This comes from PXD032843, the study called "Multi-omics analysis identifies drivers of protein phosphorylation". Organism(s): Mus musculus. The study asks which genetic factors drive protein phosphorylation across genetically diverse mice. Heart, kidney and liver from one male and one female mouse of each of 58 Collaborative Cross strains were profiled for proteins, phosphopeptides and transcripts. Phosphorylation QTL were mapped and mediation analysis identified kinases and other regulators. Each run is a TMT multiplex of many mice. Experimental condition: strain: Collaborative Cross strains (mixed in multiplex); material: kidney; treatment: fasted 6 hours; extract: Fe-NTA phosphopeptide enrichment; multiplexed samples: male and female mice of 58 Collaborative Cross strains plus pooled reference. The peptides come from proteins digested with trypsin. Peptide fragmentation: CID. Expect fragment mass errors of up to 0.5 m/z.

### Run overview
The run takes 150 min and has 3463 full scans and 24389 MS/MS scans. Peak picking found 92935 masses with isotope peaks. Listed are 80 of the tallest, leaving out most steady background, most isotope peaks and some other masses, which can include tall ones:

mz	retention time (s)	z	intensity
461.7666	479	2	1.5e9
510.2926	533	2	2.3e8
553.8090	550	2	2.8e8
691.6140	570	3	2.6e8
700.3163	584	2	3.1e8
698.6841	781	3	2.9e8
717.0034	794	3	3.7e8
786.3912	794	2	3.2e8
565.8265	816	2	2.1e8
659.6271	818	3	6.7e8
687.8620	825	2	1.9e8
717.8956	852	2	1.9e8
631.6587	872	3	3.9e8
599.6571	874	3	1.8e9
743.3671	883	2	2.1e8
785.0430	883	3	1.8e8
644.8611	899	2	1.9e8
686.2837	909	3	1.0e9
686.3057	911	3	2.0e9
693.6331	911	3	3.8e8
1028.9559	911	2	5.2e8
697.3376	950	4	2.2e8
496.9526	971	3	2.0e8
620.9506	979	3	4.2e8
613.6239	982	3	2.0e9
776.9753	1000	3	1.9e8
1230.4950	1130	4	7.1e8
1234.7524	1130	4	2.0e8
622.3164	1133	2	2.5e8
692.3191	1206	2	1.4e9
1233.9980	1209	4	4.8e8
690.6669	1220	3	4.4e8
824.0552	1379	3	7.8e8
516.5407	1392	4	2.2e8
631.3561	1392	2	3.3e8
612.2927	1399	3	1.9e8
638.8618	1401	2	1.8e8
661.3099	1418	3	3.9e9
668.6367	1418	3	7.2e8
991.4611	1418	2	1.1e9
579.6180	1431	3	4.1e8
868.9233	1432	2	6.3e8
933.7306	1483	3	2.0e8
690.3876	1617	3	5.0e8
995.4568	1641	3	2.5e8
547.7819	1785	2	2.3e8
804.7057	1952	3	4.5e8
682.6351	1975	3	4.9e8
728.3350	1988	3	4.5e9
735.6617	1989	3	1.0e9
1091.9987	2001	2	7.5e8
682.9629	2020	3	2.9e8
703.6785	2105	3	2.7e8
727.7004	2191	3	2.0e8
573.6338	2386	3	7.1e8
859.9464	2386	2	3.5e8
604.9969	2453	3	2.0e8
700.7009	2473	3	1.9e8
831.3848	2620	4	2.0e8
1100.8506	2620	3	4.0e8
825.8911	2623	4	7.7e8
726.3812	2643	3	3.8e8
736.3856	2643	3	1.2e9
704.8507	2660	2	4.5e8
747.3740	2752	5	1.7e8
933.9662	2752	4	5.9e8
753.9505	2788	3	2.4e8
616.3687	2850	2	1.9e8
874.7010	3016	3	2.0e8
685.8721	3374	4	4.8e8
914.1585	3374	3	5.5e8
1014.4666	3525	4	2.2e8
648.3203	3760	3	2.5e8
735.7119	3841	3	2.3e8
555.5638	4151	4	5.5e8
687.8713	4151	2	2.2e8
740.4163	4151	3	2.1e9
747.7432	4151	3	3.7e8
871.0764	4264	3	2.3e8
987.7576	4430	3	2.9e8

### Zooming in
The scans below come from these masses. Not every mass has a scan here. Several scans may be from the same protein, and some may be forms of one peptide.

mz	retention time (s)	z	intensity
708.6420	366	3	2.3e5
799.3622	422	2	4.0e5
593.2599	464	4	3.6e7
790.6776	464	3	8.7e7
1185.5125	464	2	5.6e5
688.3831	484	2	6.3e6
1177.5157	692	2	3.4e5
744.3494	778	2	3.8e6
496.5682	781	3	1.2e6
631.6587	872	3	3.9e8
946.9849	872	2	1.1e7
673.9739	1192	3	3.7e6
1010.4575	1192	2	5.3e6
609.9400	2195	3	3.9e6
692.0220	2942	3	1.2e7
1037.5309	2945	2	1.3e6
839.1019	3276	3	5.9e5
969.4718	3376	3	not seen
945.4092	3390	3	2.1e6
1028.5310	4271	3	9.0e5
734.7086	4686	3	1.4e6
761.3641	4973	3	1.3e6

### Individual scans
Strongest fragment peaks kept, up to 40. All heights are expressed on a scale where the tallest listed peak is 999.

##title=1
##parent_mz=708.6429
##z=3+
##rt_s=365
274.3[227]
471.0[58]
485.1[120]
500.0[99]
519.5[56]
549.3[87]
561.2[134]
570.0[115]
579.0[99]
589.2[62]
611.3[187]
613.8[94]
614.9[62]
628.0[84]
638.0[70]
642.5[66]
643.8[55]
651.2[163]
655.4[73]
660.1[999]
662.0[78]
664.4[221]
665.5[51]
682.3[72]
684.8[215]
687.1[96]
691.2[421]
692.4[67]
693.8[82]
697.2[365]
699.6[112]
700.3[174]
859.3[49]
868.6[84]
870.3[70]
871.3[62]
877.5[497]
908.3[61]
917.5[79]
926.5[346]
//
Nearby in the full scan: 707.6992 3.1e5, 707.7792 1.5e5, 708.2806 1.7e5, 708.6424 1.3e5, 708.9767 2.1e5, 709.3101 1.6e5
Assignments:
* 274.3 = y2
* 589.2 = y5
* 684.8 = b9 2+
* 868.6 = b12 2+
* 870.3 = y8-H3PO4
* 859.3 = b12-H2O 2+
* 570.0 = b7-H2O 2+ or y10-H2O 2+
* 579.0 = y10 2+ or b7 2+
Matches: {"[TMTpro]-HTQC[Carbamidomethyl]HSTPDS[Phospho]AEDVR": "more likely than not, 80%", "[TMTpro]-HTQC[Carbamidomethyl]HS[Phospho]TPDSAEDVR": "less likely, 10%", "[TMTpro]-HTQC[Carbamidomethyl]HST[Phospho]PDSAEDVR": "less likely, 5%"}

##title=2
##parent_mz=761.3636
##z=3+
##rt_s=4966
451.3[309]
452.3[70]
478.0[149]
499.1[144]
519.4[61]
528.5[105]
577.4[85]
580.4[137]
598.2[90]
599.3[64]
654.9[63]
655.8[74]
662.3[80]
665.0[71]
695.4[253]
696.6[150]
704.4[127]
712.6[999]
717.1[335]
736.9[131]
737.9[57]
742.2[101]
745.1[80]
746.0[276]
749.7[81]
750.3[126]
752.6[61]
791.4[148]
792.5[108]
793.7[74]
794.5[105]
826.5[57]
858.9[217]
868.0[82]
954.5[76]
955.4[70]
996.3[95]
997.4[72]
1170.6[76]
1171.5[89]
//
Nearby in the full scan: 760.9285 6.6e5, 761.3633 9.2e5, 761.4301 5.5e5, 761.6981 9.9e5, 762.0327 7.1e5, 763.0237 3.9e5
Assignments:
* 451.3 = y1
* 580.4 = y2
* 695.4 = y3
* 665.0 = y8 2+
* 662.3 = b3
* 791.4 = b4
* 954.5 = b5
* 478.0 = b5 2+
* 528.5 = b6 2+
* 1170.6 = b7
* 712.6 = b9 2+
* 794.5 = b10 2+
* 655.8 = y8-H2O 2+
* 519.4 = b6-H2O 2+
* 452.3 = y1 isotope
* 696.6 = y3 isotope
Matches: {"[TMTpro]-MLLEYTDS[Phospho]SYDEK[TMTpro]": "about even, 55%", "[TMTpro]-MLLEYTDSS[Phospho]YDEK[TMTpro]": "less likely, 35%", "[TMTpro]-MLLEYTDSSY[Phospho]DEK[TMTpro]": "less likely, 5%", "[TMTpro]-MLLEYT[Phospho]DSSYDEK[TMTpro]": "less likely, 5%"}

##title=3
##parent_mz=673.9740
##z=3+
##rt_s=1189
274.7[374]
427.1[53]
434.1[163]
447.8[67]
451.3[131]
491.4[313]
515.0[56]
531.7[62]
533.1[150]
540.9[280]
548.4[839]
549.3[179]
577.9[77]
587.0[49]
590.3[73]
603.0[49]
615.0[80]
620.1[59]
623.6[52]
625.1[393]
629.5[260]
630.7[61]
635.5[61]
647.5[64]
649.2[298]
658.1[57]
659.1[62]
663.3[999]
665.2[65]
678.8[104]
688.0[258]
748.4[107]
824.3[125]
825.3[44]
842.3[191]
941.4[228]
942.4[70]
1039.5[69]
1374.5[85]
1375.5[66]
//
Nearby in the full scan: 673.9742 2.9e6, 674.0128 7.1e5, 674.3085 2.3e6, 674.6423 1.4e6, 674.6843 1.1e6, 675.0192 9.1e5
Assignments:
* 451.3 = y1
* 548.4 = y2
* 274.7 = y2 2+
* 663.3 = y3
* 447.8 = y6 2+
* 491.4 = y7 2+
* 540.9 = y8 2+
* 590.3 = y9 2+
* 748.4 = y12 2+
* 1039.5 = b9
* 531.7 = y8-H2O 2+
* 427.1 = b4-H3PO4
* 824.3 = b7-NH3
* 842.3 = b8-H3PO4
* 941.4 = b9-H3PO4
* 515.0 = b10-H3PO4 2+
* 587.0 = b12-H3PO4 2+
* 1374.5 = b14-H3PO4
* 688.0 = b14-H3PO4 2+
* 549.3 = y2 isotope
* 825.3 = b7-NH3 isotope
* 942.4 = b9-H3PO4 isotope
* 1375.5 = b14-H3PO4 isotope
Matches: {"[Acetyl]-S[Phospho]EGESQTVVSSGSDPK[TMTpro]": "highly likely, 85%", "[Acetyl]-SEGES[Phospho]QTVVSSGSDPK[TMTpro]": "less likely, 10%"}

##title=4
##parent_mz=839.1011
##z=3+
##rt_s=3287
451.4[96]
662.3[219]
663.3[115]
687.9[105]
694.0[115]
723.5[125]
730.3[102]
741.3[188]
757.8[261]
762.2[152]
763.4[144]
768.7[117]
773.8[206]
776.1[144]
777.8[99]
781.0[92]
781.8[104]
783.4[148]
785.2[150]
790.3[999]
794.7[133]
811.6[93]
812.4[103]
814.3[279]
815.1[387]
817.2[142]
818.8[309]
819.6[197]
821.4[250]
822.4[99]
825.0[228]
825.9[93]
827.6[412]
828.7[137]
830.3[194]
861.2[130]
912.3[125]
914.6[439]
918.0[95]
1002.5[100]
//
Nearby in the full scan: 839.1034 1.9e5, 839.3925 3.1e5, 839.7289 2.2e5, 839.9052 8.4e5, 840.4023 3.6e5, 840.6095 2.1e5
Assignments:
* 451.4 = y1
* 694.0 = y10 2+
* 662.3 = y3 or b10 2+
* 777.8 = y11 2+ or b13-H3PO4 2+
Matches: {"[TMTpro]-LPSDSSAS[Phospho]PPLSQTTPNK[TMTpro]": "about even, 55%", "[TMTpro]-LPSDSS[Phospho]ASPPLSQTTPNK[TMTpro]": "less likely, 10%", "[TMTpro]-LPSDS[Phospho]SASPPLSQTTPNK[TMTpro]": "less likely, 10%", "[TMTpro]-LPS[Phospho]DSSASPPLSQTTPNK[TMTpro]": "less likely, 10%", "anything else": "less likely, 15%"}

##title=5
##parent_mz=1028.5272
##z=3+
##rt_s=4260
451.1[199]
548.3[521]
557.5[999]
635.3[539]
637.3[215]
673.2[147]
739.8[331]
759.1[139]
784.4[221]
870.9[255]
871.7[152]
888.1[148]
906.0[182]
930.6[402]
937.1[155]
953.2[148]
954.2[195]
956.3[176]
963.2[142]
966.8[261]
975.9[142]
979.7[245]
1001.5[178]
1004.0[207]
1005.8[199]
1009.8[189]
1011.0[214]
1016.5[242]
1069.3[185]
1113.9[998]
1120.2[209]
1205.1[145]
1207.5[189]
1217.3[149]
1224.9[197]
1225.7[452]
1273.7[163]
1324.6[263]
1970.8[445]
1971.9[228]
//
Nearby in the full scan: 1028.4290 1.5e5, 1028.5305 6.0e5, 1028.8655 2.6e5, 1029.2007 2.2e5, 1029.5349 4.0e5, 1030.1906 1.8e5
Assignments:
* 451.1 = y1
* 548.3 = y2
* 635.3 = y3
* 1016.5 = y7
* 1113.9 = y8
* 557.5 = y8 2+
* 1273.7 = y9
* 637.3 = y9 2+
* 673.2 = y10 2+
* 759.1 = y12 2+
* 979.7 = y17 2+
* 954.2 = b6
* 1324.6 = b10
* 784.4 = b13 2+
* 870.9 = b15 2+
* 906.0 = b16 2+
* 1970.8 = b17
* 1224.9 = b22 2+
* 1207.5 = b9-H2O
* 739.8 = b12-H2O 2+
* 937.1 = b17-H3PO4 2+
* 1971.9 = b17 isotope
Matches: {"[TMTpro]-S[Phospho]PGLSQATVVTAAGDAC[Carbamidomethyl]PPQGVSPK[TMTpro]": "more likely than not, 75%", "[TMTpro]-SPGLS[Phospho]QATVVTAAGDAC[Carbamidomethyl]PPQGVSPK[TMTpro]": "less likely, 20%"}

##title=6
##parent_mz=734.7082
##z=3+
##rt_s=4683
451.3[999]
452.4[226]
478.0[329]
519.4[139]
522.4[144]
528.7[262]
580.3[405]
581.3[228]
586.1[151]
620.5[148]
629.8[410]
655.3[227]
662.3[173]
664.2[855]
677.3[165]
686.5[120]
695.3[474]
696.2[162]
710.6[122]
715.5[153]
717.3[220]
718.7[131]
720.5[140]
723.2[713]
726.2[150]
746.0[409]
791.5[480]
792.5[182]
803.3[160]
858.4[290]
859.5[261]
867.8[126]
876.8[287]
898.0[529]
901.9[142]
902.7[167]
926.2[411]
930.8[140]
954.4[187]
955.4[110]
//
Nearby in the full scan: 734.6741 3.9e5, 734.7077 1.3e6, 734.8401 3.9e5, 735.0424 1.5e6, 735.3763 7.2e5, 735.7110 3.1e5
Assignments:
* 451.3 = y1
* 580.3 = y2
* 695.3 = y3
* 858.4 = y4
* 662.3 = b3
* 954.4 = b5
* 528.7 = b6 2+
* 629.8 = b8 2+
* 876.8 = b12 2+
* 677.3 = y3-H2O
* 452.4 = y1 isotope
* 696.2 = y3 isotope
* 955.4 = b5 isotope
Matches: {"[TMTpro]-MLLEYTDSSYDEK[TMTpro]": "almost certain, 99%"}

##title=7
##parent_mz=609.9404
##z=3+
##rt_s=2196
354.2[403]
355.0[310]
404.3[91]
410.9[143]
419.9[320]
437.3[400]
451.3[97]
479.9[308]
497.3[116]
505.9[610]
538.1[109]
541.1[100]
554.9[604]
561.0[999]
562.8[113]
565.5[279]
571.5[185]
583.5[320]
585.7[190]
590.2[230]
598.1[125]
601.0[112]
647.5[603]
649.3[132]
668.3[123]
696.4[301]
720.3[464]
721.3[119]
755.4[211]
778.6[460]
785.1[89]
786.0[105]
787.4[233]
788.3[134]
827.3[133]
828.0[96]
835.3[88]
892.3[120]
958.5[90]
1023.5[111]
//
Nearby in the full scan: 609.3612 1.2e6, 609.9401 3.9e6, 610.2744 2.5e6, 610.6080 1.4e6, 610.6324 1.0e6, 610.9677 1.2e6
Assignments:
* 437.3 = y3
* 649.3 = y5
* 720.3 = y6
* 835.3 = y7
* 892.3 = y8
* 1023.5 = y9
* 497.3 = b5 2+
* 554.9 = b6 2+
* 696.4 = b9 2+
* 827.3 = b11 2+
* 787.4 = b3-H2O
* 354.2 = b3-H3PO4 2+
* 419.9 = b4-H3PO4 2+
* 505.9 = b6-H3PO4 2+
* 647.5 = b9-H3PO4 2+
* 778.6 = b11-H3PO4 2+
* 590.2 = b7 2+ or b8-H3PO4 2+
* 721.3 = y6 isotope
* 788.3 = b3-H2O isotope
Matches: {"[TMTpro]-RYT[Phospho]MGDAPDFDR": "almost certain, 99%"}

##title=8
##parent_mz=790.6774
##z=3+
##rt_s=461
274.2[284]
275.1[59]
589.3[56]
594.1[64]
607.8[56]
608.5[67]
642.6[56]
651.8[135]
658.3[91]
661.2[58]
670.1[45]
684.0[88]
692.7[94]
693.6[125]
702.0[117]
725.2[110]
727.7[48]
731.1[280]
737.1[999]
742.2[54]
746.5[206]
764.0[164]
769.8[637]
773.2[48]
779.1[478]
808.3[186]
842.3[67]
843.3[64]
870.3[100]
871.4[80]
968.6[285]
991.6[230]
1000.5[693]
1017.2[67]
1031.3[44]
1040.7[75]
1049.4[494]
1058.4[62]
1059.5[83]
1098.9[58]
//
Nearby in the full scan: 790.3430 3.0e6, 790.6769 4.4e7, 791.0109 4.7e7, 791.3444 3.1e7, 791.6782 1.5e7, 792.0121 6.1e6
Assignments:
* 274.2 = y2
* 589.3 = y5
* 968.6 = y8
* 727.7 = y12 2+
* 651.8 = b8 2+
* 702.0 = b9 2+
* 808.3 = b11 2+
* 991.6 = b14 2+
* 658.3 = y6-H3PO4
* 773.2 = y7-H3PO4
* 870.3 = y8-H3PO4
* 1058.4 = y10-H3PO4
* 1059.5 = b6-H2O
* 642.6 = b8-H2O 2+
Matches: {"[TMTpro]-VM[Oxidation]HTQC[Carbamidomethyl]HSTPDS[Phospho]AEDVR": "almost certain, 98%"}

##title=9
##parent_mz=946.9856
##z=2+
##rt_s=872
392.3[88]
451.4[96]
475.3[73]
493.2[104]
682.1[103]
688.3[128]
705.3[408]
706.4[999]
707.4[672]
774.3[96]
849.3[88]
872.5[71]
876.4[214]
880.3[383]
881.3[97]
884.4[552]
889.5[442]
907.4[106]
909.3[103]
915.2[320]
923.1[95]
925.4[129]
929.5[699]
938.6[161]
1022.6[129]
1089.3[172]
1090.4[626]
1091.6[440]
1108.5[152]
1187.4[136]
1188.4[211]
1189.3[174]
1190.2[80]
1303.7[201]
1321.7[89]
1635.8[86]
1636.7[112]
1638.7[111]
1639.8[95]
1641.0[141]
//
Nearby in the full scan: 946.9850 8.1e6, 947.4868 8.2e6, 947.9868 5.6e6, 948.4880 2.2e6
Assignments:
* 451.4 = y1
* 706.4 = y3
* 1303.7 = y8
* 392.3 = b1
* 493.2 = b2
* 705.3 = b4
* 872.5 = b5
* 1187.4 = b8
* 475.3 = b2-H2O
* 774.3 = b5-H3PO4
* 925.4 = b6-H2O
* 1089.3 = b8-H3PO4
* 1188.4 = b9-H3PO4 or y7
Matches: {"[TMTpro]-STPDS[Phospho]AEDVRK[TMTpro]": "almost certain, 98%"}

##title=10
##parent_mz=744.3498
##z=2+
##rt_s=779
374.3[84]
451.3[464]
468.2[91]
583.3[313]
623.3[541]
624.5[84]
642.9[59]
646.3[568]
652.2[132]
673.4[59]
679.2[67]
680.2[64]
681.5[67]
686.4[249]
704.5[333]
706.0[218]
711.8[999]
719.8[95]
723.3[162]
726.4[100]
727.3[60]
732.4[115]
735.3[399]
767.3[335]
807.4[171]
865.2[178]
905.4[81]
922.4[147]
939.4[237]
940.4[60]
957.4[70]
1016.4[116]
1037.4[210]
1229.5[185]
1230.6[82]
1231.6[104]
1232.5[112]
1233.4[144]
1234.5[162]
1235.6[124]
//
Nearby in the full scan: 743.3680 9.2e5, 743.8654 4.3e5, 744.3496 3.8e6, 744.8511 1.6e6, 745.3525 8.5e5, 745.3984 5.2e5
Assignments:
* 451.3 = y1
* 623.3 = y3
* 905.4 = y5
* 468.2 = b1
* 583.3 = b2
* 865.2 = b4
* 922.4 = b5
* 1037.4 = b6
* 807.4 = y5-H3PO4
* 652.2 = b3-H3PO4
* 732.4 = b3-H2O
* 767.3 = b4-H3PO4
* 939.4 = b6-H3PO4
* 735.3 = p-H2O 2+
* 624.5 = y3 isotope
* 940.4 = b6-H3PO4 isotope
Matches: {"[TMTpro]-YDS[Phospho]DGDK[TMTpro]": "almost certain, 99%"}

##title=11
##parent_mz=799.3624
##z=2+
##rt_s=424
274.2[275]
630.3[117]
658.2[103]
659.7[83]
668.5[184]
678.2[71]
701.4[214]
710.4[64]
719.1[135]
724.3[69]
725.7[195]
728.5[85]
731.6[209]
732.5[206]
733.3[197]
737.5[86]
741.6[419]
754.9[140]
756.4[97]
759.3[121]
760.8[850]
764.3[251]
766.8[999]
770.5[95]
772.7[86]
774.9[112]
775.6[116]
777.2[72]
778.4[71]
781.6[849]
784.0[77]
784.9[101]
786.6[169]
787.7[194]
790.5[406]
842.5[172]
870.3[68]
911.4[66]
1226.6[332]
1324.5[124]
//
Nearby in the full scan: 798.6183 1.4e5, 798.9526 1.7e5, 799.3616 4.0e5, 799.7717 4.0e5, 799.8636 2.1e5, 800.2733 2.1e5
Assignments:
* 274.2 = y2
* 756.4 = y6
* 630.3 = b3
* 842.5 = b5
* 1324.5 = b9
* 658.2 = y6-H3PO4
* 870.3 = y8-H3PO4
* 710.4 = b4-NH3
* 911.4 = b6-H3PO4
* 1226.6 = b9-H3PO4
* 790.5 = p-H2O 2+
Matches: {"[TMTpro]-HSTPDS[Phospho]AEDVR": "more likely than not, 70%", "anything else": "less likely, 30%"}

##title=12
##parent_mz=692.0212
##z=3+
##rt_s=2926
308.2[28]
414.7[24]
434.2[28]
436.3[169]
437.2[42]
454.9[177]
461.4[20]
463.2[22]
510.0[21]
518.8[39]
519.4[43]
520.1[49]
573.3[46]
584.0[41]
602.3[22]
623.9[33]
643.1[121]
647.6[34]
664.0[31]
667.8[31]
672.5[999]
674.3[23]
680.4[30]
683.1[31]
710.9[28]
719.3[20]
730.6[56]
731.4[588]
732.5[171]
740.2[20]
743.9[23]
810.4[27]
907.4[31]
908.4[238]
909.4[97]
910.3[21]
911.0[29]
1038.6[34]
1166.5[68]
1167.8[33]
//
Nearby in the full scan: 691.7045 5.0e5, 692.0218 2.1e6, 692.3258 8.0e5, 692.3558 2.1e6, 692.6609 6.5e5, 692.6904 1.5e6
Assignments:
* 573.3 = y5
* 740.2 = y6
* 908.4 = y8
* 454.9 = y8 2+
* 518.8 = y9 2+
* 672.5 = y12 2+
* 434.2 = b1
* 602.3 = b3
* 731.4 = b4
* 1038.6 = b7
* 1166.5 = b8
* 584.0 = b8 2+
* 732.5 = b4 isotope
* 909.4 = y8 isotope
Matches: {"[TMTpro]-EPAEPPLQPAS[Phospho]PTLSR": "almost certain, 98%"}

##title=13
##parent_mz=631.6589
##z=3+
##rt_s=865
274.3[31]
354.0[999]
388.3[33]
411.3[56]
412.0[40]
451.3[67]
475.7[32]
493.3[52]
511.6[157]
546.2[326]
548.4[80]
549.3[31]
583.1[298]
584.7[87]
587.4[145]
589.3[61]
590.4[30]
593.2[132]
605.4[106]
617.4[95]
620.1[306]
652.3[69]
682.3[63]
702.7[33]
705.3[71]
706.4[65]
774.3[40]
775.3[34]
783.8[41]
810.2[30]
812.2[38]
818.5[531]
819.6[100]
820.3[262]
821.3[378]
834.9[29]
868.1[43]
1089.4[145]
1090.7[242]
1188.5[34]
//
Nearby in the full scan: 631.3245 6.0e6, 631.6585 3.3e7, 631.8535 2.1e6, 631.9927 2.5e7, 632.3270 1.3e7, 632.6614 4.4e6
The same neutral mass as scan 9, in a different charge state and at about the same time. The peaks in common include scan 9's b2, b4 and y1.
Assignments:
* 451.3 = y1
* 354.0 = y3 2+
* 821.3 = y4
* 411.3 = y4 2+
* 475.7 = y5 2+
* 511.6 = y6 2+
* 493.3 = b2
* 705.3 = b4
* 589.3 = y2-H2O
* 1090.7 = y7-H3PO4
* 546.2 = y7-H3PO4 2+
* 774.3 = b5-H3PO4
* 1089.4 = b8-H3PO4
Matches: {"[TMTpro]-STPDS[Phospho]AEDVRK[TMTpro]": "almost certain, 99%"}

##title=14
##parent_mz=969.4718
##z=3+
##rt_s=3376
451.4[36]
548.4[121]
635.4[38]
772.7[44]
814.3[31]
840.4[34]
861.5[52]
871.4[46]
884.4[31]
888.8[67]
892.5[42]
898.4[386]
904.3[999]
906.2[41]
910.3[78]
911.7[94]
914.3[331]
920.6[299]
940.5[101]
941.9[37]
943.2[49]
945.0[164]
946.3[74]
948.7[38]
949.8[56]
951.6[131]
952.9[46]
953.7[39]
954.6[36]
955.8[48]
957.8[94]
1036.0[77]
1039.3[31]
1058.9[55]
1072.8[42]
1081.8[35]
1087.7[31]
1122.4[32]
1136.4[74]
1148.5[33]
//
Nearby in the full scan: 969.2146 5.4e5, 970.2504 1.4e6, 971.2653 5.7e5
Assignments:
* 451.4 = y1
* 548.4 = y2
* 635.4 = y3
* 1136.4 = b18 2+
* 1148.5 = y19-H3PO4 2+
* 911.7 = b15-H3PO4 2+
* 1087.7 = b18-H3PO4 2+
* 898.4 = y14-H2O 2+ or y14-NH3 2+
Matches: {"[TMTpro]-HAFS[Phospho]PVASVESAS[Phospho]GETLHSPK[TMTpro]": "less likely, 20%", "[TMTpro]-HAFS[Phospho]PVASVES[Phospho]ASGETLHSPK[TMTpro]": "less likely, 20%", "[TMTpro]-HAFS[Phospho]PVAS[Phospho]VESASGETLHSPK[TMTpro]": "less likely, 15%", "[TMTpro]-HAFS[Phospho]PVASVESASGET[Phospho]LHSPK[TMTpro]": "less likely, 15%", "anything else": "less likely, 30%"}

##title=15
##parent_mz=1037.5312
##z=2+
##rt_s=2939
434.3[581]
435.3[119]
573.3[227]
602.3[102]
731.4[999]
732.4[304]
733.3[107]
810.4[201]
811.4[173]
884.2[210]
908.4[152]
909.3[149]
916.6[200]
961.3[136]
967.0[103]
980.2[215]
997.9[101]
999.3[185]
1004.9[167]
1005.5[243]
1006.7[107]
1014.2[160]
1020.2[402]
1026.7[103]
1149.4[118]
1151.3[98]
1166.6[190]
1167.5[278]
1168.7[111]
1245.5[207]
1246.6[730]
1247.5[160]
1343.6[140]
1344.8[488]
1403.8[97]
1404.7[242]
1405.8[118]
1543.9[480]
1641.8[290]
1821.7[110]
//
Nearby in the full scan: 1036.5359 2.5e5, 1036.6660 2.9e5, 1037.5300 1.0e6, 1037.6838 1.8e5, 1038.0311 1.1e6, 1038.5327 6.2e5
The same neutral mass as scan 12, in a different charge state and at about the same time. Recurring here: that scan's b1, b3, b4, b8, y5 and y8.
Assignments:
* 573.3 = y5
* 811.4 = y7
* 908.4 = y8
* 1246.6 = y11
* 1343.6 = y12
* 1543.9 = y14
* 434.3 = b1
* 602.3 = b3
* 731.4 = b4
* 1166.6 = b8
* 1403.8 = b11-H3PO4
* 810.4 = b5-H2O or y8-H3PO4
* 435.3 = b1 isotope
* 732.4 = b4 isotope
* 1247.5 = y11 isotope
Matches: {"[TMTpro]-EPAEPPLQPAS[Phospho]PTLSR": "highly likely, 95%"}

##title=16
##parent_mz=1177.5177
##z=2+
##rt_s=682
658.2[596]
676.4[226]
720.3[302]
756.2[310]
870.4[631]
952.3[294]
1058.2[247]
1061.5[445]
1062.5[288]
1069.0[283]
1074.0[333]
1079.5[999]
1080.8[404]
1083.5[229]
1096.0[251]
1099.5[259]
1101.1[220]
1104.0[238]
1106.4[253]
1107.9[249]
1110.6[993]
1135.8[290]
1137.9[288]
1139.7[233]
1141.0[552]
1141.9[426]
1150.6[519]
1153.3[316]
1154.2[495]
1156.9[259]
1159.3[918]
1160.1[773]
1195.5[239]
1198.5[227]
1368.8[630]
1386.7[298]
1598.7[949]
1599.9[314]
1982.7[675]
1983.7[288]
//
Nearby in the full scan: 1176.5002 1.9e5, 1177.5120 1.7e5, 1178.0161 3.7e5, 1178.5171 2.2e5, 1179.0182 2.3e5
Assignments:
* 756.2 = y6
* 1061.5 = b6
* 1198.5 = b7
* 1386.7 = b9
* 1598.7 = b11
* 658.2 = y6-H3PO4
* 870.4 = y8-H3PO4
* 1195.5 = y11-H3PO4
* 1982.7 = b15-H3PO4
* 1062.5 = b6 isotope
* 1599.9 = b11 isotope
* 1983.7 = b15-H3PO4 isotope
Matches: {"[TMTpro]-VMHTQC[Carbamidomethyl]HSTPDS[Phospho]AEDVR": "highly likely, 90%"}

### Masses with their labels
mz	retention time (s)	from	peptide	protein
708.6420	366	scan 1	[TMTpro]-HTQC[Carbamidomethyl]HSTPDS[Phospho]AEDVR (site uncertain)	Ahsg
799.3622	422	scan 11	[TMTpro]-HSTPDS[Phospho]AEDVR (uncertain)	Ahsg, if the peptide is right
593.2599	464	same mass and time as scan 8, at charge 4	[TMTpro]-VM[Oxidation]HTQC[Carbamidomethyl]HSTPDS[Phospho]AEDVR	Ahsg
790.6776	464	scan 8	[TMTpro]-VM[Oxidation]HTQC[Carbamidomethyl]HSTPDS[Phospho]AEDVR	Ahsg
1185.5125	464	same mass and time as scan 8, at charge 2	[TMTpro]-VM[Oxidation]HTQC[Carbamidomethyl]HSTPDS[Phospho]AEDVR	Ahsg
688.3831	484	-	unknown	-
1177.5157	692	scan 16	[TMTpro]-VMHTQC[Carbamidomethyl]HSTPDS[Phospho]AEDVR	Ahsg
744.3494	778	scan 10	[TMTpro]-YDS[Phospho]DGDK[TMTpro]	Tle3 (or a close relative)
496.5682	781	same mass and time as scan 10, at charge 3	[TMTpro]-YDS[Phospho]DGDK[TMTpro]	Tle3 (or a close relative)
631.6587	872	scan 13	[TMTpro]-STPDS[Phospho]AEDVRK[TMTpro]	Ahsg
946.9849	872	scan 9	[TMTpro]-STPDS[Phospho]AEDVRK[TMTpro]	Ahsg
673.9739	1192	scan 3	[Acetyl]-S[Phospho]EGESQTVVSSGSDPK[TMTpro] (site uncertain)	Nrbp1
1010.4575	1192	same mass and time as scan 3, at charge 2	[Acetyl]-S[Phospho]EGESQTVVSSGSDPK[TMTpro] (site uncertain)	Nrbp1
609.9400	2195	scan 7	[TMTpro]-RYT[Phospho]MGDAPDFDR	Gstm1
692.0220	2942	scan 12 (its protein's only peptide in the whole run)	[TMTpro]-EPAEPPLQPAS[Phospho]PTLSR	Wnk4 (rests on one peptide)
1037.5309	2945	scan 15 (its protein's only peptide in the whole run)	[TMTpro]-EPAEPPLQPAS[Phospho]PTLSR	Wnk4 (rests on one peptide)
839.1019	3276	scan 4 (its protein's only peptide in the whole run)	[TMTpro]-LPSDSSAS[Phospho]PPLSQTTPNK[TMTpro] (uncertain)	Eya3, if the peptide is right (rests on one peptide)
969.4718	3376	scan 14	[TMTpro]-HAFS[Phospho]PVASVESAS[Phospho]GETLHSPK[TMTpro] (only a guess)	Ahsg, if the peptide is right
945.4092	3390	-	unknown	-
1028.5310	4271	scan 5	[TMTpro]-S[Phospho]PGLSQATVVTAAGDAC[Carbamidomethyl]PPQGVSPK[TMTpro] (site uncertain)	Tbc1d10a
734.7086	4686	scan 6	[TMTpro]-MLLEYTDSSYDEK[TMTpro]	Gstm1
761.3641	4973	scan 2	[TMTpro]-MLLEYTDS[Phospho]SYDEK[TMTpro] (site uncertain)	Gstm1

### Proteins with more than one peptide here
- Scans 1, 8, 9, 13 and 16: 3 peptides of Alpha-2-HS-glycoprotein (Ahsg, P29699). These scans cover residues 127-144 of its 345 residues. Scans 11 and 14 may belong here too.
- Scans 2, 6 and 7: 2 peptides of Glutathione S-transferase Mu 1 (Gstm1, P10649). These scans cover residues 19-43 of its 218 residues.